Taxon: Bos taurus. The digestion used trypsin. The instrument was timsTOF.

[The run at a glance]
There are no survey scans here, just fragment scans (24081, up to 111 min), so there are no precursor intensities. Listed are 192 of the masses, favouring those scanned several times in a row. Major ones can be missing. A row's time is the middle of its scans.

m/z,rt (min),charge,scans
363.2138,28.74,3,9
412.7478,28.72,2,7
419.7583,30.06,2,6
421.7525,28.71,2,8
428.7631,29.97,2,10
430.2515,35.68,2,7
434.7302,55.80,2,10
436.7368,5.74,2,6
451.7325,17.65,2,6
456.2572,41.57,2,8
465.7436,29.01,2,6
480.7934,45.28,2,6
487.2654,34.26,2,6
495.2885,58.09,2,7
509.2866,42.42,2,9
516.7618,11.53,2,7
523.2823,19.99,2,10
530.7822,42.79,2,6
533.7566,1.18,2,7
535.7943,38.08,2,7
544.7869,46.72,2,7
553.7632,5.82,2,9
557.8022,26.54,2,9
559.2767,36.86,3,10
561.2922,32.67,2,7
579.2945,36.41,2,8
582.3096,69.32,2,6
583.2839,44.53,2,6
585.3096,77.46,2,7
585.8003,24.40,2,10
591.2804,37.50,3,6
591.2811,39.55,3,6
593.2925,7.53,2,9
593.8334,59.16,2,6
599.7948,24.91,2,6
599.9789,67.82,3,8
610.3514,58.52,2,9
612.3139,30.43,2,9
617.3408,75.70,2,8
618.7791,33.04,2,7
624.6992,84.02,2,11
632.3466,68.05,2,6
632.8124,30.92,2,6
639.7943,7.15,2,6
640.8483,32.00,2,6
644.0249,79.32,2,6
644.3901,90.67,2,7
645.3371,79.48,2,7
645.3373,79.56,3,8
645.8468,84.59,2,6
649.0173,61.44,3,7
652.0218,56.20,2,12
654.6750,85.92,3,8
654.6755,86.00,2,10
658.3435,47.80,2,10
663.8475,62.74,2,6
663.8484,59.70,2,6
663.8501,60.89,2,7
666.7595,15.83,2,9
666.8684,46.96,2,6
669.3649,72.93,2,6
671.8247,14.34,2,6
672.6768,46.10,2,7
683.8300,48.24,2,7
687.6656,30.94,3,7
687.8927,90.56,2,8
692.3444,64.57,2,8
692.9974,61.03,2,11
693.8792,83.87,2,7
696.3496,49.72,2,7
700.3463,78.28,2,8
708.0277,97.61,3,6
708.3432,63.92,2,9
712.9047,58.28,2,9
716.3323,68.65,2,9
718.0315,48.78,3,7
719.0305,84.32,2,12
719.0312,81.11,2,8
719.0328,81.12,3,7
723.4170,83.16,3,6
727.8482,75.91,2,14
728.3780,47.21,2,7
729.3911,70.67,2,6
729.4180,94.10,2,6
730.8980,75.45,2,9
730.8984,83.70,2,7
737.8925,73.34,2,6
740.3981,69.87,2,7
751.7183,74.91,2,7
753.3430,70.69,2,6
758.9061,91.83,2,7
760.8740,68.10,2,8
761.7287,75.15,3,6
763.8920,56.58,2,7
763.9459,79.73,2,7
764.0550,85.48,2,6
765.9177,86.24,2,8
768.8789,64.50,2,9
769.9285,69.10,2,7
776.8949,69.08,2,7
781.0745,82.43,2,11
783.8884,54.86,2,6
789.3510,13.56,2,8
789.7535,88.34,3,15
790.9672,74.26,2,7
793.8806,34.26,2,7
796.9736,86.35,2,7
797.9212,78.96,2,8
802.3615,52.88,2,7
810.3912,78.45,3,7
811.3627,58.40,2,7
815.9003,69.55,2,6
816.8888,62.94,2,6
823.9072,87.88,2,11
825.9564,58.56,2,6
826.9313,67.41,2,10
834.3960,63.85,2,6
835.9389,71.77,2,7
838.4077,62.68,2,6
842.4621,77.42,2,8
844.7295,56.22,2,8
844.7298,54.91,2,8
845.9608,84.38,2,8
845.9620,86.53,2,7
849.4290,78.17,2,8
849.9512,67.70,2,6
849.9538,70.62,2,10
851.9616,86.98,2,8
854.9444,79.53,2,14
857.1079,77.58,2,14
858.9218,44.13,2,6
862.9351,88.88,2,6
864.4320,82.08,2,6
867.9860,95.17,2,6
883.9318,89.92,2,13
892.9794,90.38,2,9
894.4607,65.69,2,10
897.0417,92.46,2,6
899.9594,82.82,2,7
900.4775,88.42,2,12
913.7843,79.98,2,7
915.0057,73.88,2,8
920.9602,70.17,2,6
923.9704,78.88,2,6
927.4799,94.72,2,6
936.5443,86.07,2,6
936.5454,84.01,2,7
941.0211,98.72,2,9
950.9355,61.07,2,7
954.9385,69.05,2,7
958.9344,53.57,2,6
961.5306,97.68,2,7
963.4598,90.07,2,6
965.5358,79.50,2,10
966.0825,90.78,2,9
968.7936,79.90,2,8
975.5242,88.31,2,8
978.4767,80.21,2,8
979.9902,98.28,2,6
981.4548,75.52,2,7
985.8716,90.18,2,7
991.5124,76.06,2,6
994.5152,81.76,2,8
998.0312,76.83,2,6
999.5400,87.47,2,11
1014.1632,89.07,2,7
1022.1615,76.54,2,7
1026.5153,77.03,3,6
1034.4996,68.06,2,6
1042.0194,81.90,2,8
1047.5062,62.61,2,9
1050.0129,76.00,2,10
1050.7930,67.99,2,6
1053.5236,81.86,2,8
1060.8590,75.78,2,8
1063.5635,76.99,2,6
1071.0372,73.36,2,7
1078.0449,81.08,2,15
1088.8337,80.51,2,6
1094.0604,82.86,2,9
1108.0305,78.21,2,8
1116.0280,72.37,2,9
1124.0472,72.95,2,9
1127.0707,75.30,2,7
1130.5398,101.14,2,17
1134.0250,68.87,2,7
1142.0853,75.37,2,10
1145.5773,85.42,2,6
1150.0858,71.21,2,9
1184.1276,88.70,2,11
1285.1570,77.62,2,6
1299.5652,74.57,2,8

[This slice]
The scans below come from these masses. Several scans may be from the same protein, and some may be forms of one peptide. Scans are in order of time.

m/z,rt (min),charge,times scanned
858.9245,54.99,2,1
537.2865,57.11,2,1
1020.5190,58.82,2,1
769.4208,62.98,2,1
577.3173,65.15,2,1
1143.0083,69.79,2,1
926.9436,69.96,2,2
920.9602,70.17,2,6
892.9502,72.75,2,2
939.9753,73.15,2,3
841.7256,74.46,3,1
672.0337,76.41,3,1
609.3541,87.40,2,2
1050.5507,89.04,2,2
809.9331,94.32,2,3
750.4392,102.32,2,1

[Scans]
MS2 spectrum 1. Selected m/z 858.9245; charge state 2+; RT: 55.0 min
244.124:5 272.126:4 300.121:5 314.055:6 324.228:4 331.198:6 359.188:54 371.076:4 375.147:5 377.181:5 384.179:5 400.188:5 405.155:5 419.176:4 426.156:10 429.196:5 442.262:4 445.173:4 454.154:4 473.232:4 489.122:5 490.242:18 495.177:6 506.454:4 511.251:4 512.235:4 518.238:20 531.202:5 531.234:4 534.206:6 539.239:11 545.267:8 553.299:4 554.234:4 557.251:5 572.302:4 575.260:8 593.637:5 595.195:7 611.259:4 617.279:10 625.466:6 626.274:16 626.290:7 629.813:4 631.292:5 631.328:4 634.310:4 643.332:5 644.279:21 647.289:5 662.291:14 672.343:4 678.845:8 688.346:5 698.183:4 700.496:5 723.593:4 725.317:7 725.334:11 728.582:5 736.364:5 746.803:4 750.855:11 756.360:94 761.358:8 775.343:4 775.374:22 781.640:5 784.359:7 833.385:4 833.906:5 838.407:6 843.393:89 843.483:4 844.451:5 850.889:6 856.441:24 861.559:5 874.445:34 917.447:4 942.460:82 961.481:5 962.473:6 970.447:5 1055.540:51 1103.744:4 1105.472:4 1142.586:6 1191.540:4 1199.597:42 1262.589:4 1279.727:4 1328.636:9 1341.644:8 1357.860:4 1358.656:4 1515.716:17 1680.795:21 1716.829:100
Best hit: ISSTEGSLVSPNWPDK (confidence 99%)
Protein: Metalloendopeptidase (TLL2, F1MF35)
Labelled peaks: 244.12 y2-H2O; 359.19 y3; 375.15 int STEG; 405.16 int SSTE; 518.24 b5; 545.27 y4; 557.25 b6-H2O; 575.26 b6; 644.28 b7-H2O; 662.29 b7; 756.36 y6; 775.37 b8; 843.39 y7; 856.44 b9-H2O; 874.45 b9; 942.46 y8; 961.48 b10; 1055.54 y9; 1142.59 y10; 1199.60 y11; 1328.64 y12; 1358.66 b13; 1716.83 parent

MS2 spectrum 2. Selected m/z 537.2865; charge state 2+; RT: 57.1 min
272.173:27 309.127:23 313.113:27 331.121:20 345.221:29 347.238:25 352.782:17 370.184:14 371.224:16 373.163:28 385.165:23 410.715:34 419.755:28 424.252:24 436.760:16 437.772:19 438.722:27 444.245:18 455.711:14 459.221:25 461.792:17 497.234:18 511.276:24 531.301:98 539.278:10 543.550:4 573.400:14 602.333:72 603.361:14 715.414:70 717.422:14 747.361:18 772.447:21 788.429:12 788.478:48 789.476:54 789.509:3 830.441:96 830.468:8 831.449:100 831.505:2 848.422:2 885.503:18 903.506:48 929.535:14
Best hit: GSVDLAWAVR (confidence 99%)
Protein: Monofunctional C1-tetrahydrofolate synthase, mitochondrial (MTHFD1L, Q0VCR7)
Labelled peaks: 345.22 y3; 531.30 y4; 602.33 y5; 715.41 y6; 830.44 y7; 831.45 y7 iso1

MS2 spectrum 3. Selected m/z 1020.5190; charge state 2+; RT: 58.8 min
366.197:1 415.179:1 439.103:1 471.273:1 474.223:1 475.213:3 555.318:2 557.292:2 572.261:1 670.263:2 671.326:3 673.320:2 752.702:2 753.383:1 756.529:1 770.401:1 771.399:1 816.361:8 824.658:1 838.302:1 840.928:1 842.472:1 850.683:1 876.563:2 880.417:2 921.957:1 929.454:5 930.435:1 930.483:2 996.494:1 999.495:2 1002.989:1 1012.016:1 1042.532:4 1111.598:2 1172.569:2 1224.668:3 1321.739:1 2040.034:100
Best hit: AKEEVNVVEILPSASPDDK (confidence 90%)
Protein: Nucleoplasmin-2 (NPM2, D2DSG3)
Labelled peaks: 474.22 y4; 557.29 b5; 671.33 b6; 753.38 b7-NH3; 770.40 b7; 816.36 y8; 929.45 y9; 1012.02 parent-NH3 2+; 1042.53 y10; 1111.60 b10; 1224.67 b11; 1321.74 b12; 2040.03 parent

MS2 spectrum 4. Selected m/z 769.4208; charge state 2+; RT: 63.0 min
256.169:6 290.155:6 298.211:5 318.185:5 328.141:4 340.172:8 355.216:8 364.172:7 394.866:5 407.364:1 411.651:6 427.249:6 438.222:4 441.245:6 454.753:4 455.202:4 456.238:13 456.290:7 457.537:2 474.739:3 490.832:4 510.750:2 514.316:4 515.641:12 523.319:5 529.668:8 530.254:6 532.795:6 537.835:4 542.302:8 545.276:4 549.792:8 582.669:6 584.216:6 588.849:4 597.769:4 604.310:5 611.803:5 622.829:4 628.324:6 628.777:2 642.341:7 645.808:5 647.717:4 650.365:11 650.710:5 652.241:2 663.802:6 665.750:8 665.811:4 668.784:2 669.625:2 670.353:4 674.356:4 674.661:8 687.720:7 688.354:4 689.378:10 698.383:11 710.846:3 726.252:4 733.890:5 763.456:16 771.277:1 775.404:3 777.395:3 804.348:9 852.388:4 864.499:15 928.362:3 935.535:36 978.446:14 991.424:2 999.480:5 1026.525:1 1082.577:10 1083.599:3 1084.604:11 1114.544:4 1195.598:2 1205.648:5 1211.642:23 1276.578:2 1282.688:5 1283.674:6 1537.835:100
Best hit: AALAEFATLHGPALR (confidence 99%)
Protein: Tubulin tyrosine ligase like 12 (TTLL12, Q08E58)
Labelled peaks: 256.17 b3; 456.24 b5; 456.29 y4; 532.80 y10-H2O 2+; 650.37 y6; 674.36 b7; 689.38 y13-H2O 2+; 698.38 y13 2+; 763.46 y7; 775.40 b8; 864.50 y8; 935.54 y9; 1082.58 b11; 1211.64 y11; 1282.69 y12; 1537.84 parent

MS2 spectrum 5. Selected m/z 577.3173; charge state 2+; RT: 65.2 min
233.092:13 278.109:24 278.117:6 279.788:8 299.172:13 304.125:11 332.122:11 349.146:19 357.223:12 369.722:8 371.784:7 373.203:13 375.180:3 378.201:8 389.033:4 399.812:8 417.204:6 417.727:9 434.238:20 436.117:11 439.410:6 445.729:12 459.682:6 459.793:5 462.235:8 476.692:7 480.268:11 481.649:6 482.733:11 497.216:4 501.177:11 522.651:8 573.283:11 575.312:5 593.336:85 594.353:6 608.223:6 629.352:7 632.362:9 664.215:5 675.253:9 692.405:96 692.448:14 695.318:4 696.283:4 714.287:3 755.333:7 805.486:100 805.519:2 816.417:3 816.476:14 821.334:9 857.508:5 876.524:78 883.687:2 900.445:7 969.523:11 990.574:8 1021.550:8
Best hit: YNALVISAFR (confidence 99%)
Protein: Cullin-1 (LOC112446327, A0AAA9TP30)
Labelled peaks: 278.12 b2; 299.17 int NAL; 332.12 b3-NH3; 349.15 b3; 434.24 a4; 462.24 b4; 593.34 y5; 692.41 y6; 805.49 y7; 876.52 y8; 990.57 y9

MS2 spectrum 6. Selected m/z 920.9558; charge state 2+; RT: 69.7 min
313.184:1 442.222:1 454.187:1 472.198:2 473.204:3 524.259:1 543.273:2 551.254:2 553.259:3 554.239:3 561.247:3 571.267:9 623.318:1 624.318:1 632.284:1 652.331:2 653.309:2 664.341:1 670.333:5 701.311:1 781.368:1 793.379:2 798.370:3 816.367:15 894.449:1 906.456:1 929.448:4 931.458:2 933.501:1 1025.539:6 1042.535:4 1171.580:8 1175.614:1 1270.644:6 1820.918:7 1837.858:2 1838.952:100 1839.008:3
Against scan 3, the neutral mass is about 199.13 Da lighter. The peaks in common include that scan's y8, y9 and y10. Shifted by that mass: scan 3's b6 to 472.20 (b4 here), b7 to 571.27 (b5 here), b11 to 1025.54 (b9 here).
Best hit: EEVNVVEILPSASPDDK (confidence 99%)
Protein: Nucleoplasmin-2 (NPM2, D2DSG3)
Labelled peaks: 313.18 int VNV; 454.19 b4-H2O; 472.20 b4; 543.27 a5; 553.26 b5-H2O; 554.24 b5-NH3; 561.25 y5; 571.27 b5; 632.28 y6; 652.33 b6-H2O; 653.31 b6-NH3; 670.33 b6; 701.31 y7-H2O; 781.37 b7-H2O; 816.37 y8; 894.45 b8-H2O; 929.45 y9; 1025.54 b9; 1042.54 y10; 1171.58 y11; 1270.64 y12

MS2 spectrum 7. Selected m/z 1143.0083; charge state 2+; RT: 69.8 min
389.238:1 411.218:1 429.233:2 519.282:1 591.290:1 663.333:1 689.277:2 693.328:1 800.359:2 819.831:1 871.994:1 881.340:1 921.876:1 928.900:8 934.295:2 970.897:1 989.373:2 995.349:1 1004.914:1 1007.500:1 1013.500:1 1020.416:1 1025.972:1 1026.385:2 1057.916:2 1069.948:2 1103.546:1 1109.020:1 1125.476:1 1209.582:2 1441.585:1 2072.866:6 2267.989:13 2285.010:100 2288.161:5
Best hit: IVDTPC[Carbamidomethyl]NEM[Oxidation]NTDTFLEEIK (confidence 90%)
Protein: Probable aminopeptidase NPEPL1 (NPEPL1, A0AAF6DME4)
Labelled peaks: 389.24 y3; 411.22 b4-H2O; 429.23 b4; 800.36 b7; 928.90 y15 2+; 1209.58 y10; 2072.87 y17; 2285.01 parent

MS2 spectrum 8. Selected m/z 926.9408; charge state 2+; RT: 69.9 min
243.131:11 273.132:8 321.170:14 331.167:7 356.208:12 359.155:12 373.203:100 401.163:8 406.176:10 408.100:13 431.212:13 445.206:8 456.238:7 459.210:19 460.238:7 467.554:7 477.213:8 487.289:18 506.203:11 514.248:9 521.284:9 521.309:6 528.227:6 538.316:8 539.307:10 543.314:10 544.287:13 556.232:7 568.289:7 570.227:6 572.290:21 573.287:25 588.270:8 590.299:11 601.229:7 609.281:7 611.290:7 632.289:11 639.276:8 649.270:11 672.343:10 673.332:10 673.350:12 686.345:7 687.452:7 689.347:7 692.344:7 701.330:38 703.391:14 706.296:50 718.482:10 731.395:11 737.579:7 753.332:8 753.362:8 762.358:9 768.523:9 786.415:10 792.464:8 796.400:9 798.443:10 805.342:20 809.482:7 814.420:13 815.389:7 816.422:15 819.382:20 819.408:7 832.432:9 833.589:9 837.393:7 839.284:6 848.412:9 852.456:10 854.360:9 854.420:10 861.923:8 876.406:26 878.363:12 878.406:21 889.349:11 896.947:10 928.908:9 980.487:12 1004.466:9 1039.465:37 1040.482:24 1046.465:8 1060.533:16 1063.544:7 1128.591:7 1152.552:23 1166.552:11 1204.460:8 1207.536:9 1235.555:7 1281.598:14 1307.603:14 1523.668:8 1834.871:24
Best hit: TDIELEIYGM[Oxidation]EGIPEK (confidence 99%)
Protein: Zinc finger protein 207 (ZNF207, F1MVH9)
Labelled peaks: 373.20 y3; 431.21 a4; 459.21 b4; 543.31 y5; 572.29 b5; 632.29 y11-H2O 2+; 672.34 y6; 673.33 a6; 689.35 y12-NH3 2+; 701.33 b6; 753.36 y13-H2O 2+; 762.36 y13 2+; 786.42 a7; 796.40 b7-H2O; 814.42 b7; 819.38 y7; 876.41 y8; 1039.47 y9; 1152.55 y10; 1281.60 y11

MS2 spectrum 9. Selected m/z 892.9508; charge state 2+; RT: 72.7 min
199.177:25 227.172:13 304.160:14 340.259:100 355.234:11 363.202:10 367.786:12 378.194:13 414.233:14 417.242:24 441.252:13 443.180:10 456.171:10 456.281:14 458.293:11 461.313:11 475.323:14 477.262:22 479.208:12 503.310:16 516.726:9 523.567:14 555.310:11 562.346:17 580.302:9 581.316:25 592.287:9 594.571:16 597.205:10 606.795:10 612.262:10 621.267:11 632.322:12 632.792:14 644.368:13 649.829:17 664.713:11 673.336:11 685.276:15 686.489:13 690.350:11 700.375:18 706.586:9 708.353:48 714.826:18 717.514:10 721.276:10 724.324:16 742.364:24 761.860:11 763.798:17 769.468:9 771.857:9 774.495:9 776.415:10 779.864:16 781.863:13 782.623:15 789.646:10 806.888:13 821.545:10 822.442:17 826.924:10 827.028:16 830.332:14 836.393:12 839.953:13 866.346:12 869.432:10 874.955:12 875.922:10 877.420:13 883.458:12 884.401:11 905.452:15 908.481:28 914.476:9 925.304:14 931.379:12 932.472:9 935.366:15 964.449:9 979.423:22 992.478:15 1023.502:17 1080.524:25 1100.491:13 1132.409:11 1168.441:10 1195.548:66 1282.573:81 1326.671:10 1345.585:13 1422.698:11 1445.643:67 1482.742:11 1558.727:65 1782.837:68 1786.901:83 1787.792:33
Best hit: LILYSDGDSLQYIER (confidence 99%)
Protein: Serine/threonine-protein kinase PLK1 (PLK1, Q2TA25)
Labelled peaks: 199.18 a2; 227.17 b2; 304.16 y2; 340.26 b3; 417.24 y3; 475.32 a4; 479.21 int LYSD; 503.31 b4; 580.30 y4; 632.79 y11-H2O 2+; 690.35 y5-H2O; 708.35 y5; 779.86 y13 2+; 836.39 y14 2+; 877.42 b8; 908.48 y7; 964.45 b9; 1023.50 y8; 1080.52 y9; 1195.55 y10; 1282.57 y11; 1445.64 y12; 1558.73 y13

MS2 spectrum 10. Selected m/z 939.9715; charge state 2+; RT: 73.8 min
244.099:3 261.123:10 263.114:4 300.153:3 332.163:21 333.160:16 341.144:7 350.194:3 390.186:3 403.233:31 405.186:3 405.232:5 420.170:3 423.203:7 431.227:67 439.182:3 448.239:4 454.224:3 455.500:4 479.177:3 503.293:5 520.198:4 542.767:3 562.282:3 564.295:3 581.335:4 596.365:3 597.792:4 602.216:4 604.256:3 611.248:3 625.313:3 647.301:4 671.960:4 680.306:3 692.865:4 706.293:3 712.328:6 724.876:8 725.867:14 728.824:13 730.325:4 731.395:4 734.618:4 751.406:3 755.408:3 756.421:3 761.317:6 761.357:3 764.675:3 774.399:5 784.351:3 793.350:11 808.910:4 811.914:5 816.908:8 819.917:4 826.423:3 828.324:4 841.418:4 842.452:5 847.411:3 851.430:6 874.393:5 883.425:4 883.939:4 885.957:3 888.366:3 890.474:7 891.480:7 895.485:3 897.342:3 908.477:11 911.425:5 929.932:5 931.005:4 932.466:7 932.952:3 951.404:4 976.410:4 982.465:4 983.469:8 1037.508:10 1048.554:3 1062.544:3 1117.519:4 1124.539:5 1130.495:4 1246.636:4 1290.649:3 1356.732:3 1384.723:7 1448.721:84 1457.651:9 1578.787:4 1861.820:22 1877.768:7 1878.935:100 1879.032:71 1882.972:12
Best hit: LM[Oxidation]AVPNLSM[Oxidation]LETVDSVK (confidence 99%)
Protein: Pyridoxal phosphate homeostasis protein (PLPBP, Q3T0G5)
Labelled peaks: 261.12 b2; 332.16 b3; 403.23 a4; 431.23 b4; 448.24 y4; 625.31 b6-NH3; 692.87 y13-CH4SO 2+; 724.88 y13 2+; 755.41 b7; 774.40 y14 2+; 842.45 b8; 851.43 y16-CH4SO 2+; 883.43 y16 2+; 890.47 y8; 891.48 y8 iso1; 1037.51 y9; 1124.54 y10; 1384.72 y13-CH4SO; 1448.72 y13; 1878.94 parent

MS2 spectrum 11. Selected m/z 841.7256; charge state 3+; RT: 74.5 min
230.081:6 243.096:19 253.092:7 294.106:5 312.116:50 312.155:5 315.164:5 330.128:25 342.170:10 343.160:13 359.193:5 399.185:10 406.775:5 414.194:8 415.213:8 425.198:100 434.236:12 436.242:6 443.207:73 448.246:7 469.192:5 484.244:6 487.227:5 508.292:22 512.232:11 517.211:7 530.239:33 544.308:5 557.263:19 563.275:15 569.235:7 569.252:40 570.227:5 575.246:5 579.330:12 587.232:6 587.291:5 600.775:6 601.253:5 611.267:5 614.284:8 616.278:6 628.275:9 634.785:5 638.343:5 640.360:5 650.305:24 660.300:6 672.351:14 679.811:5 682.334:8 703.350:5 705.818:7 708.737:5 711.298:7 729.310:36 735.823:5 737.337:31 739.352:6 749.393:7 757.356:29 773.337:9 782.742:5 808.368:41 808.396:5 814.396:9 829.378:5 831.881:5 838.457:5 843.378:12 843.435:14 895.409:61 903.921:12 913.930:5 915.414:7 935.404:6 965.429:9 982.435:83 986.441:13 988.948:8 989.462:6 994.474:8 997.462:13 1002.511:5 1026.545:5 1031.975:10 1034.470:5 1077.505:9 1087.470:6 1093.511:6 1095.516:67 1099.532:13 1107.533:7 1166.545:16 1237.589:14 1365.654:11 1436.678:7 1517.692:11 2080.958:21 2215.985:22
Best hit: [Acetyl]-AESLSGLGDSGAAGAAALSSASSETGTR (confidence 99%)
Protein: Scaffold attachment factor B (SAFB, A0AAF6DM79)
Labelled peaks: 243.10 b2; 312.12 b3-H2O; 315.16 int SGLG; 330.13 b3; 343.16 int GLGD; 415.21 a4; 425.20 b4-H2O; 434.24 y4; 443.21 b4; 512.23 b5-H2O; 530.24 b5; 563.28 y5; 569.25 b6-H2O; 650.31 y6; 682.33 b7-H2O; 737.34 y7; 739.35 b8-H2O; 757.36 b8; 808.37 y8; 895.41 y9; 903.92 y21-NH3 2+; 965.43 y10-NH3; 982.44 y10; 988.95 y23-NH3 2+; 997.46 y23 2+; 1031.98 y24-H2O 2+; 1077.51 y11-H2O; 1087.47 b12; 1095.52 y11; 1166.55 y12; 1237.59 y13; 1365.65 y15; 1436.68 y16; 2080.96 y24

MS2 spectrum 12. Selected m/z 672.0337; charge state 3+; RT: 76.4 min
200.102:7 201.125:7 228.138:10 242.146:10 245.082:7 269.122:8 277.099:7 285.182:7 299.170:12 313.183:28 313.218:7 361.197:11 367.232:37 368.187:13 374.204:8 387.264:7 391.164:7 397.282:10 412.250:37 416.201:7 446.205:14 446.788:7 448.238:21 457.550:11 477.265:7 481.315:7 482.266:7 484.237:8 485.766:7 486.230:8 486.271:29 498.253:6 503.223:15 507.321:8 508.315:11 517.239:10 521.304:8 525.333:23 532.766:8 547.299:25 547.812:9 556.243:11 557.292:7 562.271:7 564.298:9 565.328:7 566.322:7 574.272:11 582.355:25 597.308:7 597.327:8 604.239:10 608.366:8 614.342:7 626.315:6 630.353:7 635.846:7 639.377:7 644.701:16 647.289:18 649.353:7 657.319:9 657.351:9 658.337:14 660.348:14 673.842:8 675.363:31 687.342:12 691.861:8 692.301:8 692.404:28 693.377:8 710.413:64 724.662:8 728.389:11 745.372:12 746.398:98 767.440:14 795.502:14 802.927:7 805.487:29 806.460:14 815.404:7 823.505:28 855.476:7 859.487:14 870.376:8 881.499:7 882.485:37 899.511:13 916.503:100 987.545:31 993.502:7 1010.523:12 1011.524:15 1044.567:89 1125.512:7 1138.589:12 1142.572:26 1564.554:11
Best hit: QLAVLGAGLM[Oxidation]GAGIAQVSVDK (confidence 99%)
Protein: enoyl-CoA hydratase (HADHA, A0A3Q1NDR1)
Labelled peaks: 200.10 int AQ; 242.15 b2; 299.17 int AQV; 313.18 b3; 412.25 b4; 448.24 y4; 485.77 y10-NH3 2+; 507.32 b5-H2O; 508.32 b5-NH3; 525.33 b5; 547.30 y5; 565.33 b6-NH3; 582.36 b6; 657.35 y6-H2O; 658.34 y6-NH3; 675.36 y6; 692.40 b8-H2O; 693.38 b8-NH3; 710.41 b8; 728.39 y7-H2O; 745.37 y16 2+; 746.40 y7; 795.50 a9; 805.49 b9-H2O; 806.46 b9-NH3; 823.51 b9; 859.49 y8; 916.50 y9; 987.55 y10; 1010.52 b11-NH3; 1044.57 y11; 1138.59 b13-NH3

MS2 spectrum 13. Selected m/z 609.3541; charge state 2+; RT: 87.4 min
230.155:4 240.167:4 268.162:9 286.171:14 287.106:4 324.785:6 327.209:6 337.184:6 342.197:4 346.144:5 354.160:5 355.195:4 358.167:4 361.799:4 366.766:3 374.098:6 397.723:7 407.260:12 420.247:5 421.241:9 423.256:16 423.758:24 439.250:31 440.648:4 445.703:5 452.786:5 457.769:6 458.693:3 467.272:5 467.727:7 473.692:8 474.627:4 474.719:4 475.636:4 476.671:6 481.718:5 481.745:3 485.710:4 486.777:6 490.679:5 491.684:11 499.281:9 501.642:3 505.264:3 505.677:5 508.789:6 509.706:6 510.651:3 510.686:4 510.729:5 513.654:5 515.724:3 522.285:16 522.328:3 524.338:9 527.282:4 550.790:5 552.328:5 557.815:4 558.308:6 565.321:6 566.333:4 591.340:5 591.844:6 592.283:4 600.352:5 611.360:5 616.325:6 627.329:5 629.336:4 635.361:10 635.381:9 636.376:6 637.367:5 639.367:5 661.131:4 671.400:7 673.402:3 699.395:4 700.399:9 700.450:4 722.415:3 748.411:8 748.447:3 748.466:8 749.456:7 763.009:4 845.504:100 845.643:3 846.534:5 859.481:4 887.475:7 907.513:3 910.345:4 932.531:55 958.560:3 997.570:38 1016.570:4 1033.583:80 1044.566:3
Best hit: ALTSPLIDLFK (confidence 99%)
Protein: BAR/IMD domain-containing adapter protein 2-like 1 (BAIAP2L1, F1MXR0)
Labelled peaks: 268.16 b3-H2O; 286.17 b3; 342.20 int LID; 355.20 b4-H2O; 407.26 y3; 423.26 y7 2+; 439.25 int PLID; 457.77 y8-H2O 2+; 505.26 y4-NH3; 508.79 y9-NH3 2+; 522.29 y4; 565.32 y10-NH3 2+; 600.35 parent-H2O 2+; 635.38 y5; 748.47 y6; 845.50 y7; 932.53 y8; 1016.57 y9-NH3; 1033.58 y9

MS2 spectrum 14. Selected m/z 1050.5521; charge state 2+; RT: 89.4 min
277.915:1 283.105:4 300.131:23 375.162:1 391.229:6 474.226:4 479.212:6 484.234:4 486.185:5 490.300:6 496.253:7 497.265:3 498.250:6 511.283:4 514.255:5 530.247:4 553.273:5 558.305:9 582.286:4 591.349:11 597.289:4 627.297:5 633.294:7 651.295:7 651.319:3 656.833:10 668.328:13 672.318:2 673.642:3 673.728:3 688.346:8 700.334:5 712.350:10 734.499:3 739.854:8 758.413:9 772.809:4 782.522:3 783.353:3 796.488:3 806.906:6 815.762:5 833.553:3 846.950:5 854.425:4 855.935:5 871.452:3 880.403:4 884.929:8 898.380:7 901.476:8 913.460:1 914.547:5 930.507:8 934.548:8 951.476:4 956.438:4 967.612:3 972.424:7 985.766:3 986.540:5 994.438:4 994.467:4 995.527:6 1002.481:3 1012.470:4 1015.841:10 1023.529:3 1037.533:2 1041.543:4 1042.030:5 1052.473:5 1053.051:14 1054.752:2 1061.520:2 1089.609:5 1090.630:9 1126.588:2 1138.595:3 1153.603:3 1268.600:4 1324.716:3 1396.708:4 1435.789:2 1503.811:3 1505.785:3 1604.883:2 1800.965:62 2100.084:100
Best hit: NGQPVTADDLGVTGALTVLMK (confidence 90%)
Protein: Monofunctional C1-tetrahydrofolate synthase, mitochondrial (MTHFD1L, Q0VCR7)
Labelled peaks: 283.11 b3-NH3; 300.13 b3; 391.23 y3; 479.21 b5-NH3; 484.23 int PVTAD; 490.30 y4; 496.25 b5; 591.35 y5; 597.29 b6; 651.32 b7-NH3; 668.33 b7; 783.35 b8; 898.38 b9; 994.44 b10-NH3; 1041.54 parent-H2O 2+; 1042.03 parent-NH3 2+; 1089.61 y11; 1268.60 b13; 1503.81 y15; 1800.97 y18; 2100.08 parent

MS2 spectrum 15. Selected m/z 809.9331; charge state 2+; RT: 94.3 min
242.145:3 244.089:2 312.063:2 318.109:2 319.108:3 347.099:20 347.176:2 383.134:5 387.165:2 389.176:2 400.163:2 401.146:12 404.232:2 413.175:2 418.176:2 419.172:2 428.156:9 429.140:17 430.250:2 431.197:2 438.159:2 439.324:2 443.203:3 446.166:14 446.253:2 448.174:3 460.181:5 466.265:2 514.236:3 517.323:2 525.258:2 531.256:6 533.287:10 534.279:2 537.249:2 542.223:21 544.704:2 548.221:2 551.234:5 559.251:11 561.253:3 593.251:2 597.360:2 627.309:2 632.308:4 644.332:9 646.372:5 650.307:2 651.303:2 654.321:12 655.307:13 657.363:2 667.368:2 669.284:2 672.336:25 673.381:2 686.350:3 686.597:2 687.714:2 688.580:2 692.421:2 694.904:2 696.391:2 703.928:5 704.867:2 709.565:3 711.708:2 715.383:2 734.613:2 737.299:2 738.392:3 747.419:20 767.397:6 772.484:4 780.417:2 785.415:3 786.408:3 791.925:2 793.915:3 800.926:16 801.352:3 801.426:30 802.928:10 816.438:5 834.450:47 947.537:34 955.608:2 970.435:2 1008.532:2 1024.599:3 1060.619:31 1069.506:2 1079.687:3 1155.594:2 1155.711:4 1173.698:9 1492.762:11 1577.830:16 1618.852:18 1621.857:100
Best hit: QDCVLLLSTISLGEK (confidence 99%)
Protein: Nucleoplasmin-2 (NPM2, D2DSG3)
Labelled peaks: 244.09 b2; 318.11 int DCV; 319.11 a3; 347.10 b3; 428.16 b4-H2O; 429.14 b4-NH3; 439.32 int VLLL; 446.17 b4; 446.25 y4; 531.26 a5; 533.29 y5; 542.22 b5-NH3; 559.25 b5; 646.37 y6; 654.32 b6-H2O; 655.31 b6-NH3; 672.34 b6; 747.42 y7; 767.40 b7-H2O; 785.42 b7; 800.93 parent-H2O 2+; 801.43 parent-NH3 2+; 816.44 y8-H2O; 834.45 y8; 947.54 y9; 1060.62 y10; 1155.59 b11-H2O; 1173.70 y11; 1618.85 parent

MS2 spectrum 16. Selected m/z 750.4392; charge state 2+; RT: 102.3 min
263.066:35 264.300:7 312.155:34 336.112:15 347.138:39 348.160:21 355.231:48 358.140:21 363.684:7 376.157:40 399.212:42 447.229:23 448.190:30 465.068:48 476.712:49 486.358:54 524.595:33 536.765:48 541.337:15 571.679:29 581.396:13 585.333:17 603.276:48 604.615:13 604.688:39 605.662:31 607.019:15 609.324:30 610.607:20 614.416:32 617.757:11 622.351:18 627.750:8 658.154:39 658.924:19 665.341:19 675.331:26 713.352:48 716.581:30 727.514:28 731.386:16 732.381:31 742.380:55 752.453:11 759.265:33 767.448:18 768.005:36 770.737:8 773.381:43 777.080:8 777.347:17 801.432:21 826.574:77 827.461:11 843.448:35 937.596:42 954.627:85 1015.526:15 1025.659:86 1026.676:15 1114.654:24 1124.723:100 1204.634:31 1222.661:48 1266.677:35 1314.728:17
Best hit: M[Oxidation]DIVAQVLQILLK (confidence 99%)
Protein: Cullin-1 (LOC112446327, A0AAA9TP30)
Labelled peaks: 263.07 b2; 312.16 b3-CH4SO; 348.16 a3; 355.23 int LQI; 358.14 b3-H2O; 376.16 b3; 486.36 y4; 614.42 y5; 727.51 y6; 773.38 b7; 826.57 y7; 937.60 y8-NH3; 954.63 y8; 1025.66 y9; 1124.72 y10; 1222.66 b11-H2O

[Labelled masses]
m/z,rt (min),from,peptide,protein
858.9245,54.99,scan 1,ISSTEGSLVSPNWPDK,TLL2
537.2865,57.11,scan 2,GSVDLAWAVR,MTHFD1L
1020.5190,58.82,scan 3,AKEEVNVVEILPSASPDDK,NPM2
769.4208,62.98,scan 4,AALAEFATLHGPALR,TTLL12
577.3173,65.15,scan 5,YNALVISAFR,Cullin-1 (A0AAA9TP30)
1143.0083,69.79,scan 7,IVDTPC[Carbamidomethyl]NEM[Oxidation]NTDTFLEEIK,NPEPL1
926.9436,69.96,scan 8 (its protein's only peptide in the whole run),TDIELEIYGM[Oxidation]EGIPEK,ZNF207 (rests on one peptide)
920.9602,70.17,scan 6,EEVNVVEILPSASPDDK,NPM2
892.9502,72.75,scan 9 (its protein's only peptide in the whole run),LILYSDGDSLQYIER,PLK1 (rests on one peptide)
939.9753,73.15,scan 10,LM[Oxidation]AVPNLSM[Oxidation]LETVDSVK,PLPBP
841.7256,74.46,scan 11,[Acetyl]-AESLSGLGDSGAAGAAALSSASSETGTR,SAFB
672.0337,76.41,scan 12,QLAVLGAGLM[Oxidation]GAGIAQVSVDK,HADHA
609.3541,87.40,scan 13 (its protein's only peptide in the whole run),ALTSPLIDLFK,BAIAP2L1 (rests on one peptide)
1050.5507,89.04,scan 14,NGQPVTADDLGVTGALTVLMK,MTHFD1L
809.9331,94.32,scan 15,QDCVLLLSTISLGEK,NPM2
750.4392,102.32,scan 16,M[Oxidation]DIVAQVLQILLK,Cullin-1 (A0AAA9TP30)

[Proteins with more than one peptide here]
- Scans 2 and 14: 2 peptides of Monofunctional C1-tetrahydrofolate synthase, mitochondrial (MTHFD1L, Q0VCR7). These scans cover residues 636-656 and 834-843 of its 975 residues.
- Scans 3, 6 and 15: 3 peptides of Nucleoplasmin-2 (NPM2, D2DSG3). These scans cover residues 40-73 of its 200 residues.
- Scans 5 and 16: 2 peptides of Cullin-1 (LOC112446327, A0AAA9TP30). These scans cover residues 368-377 and 624-636 of its 767 residues.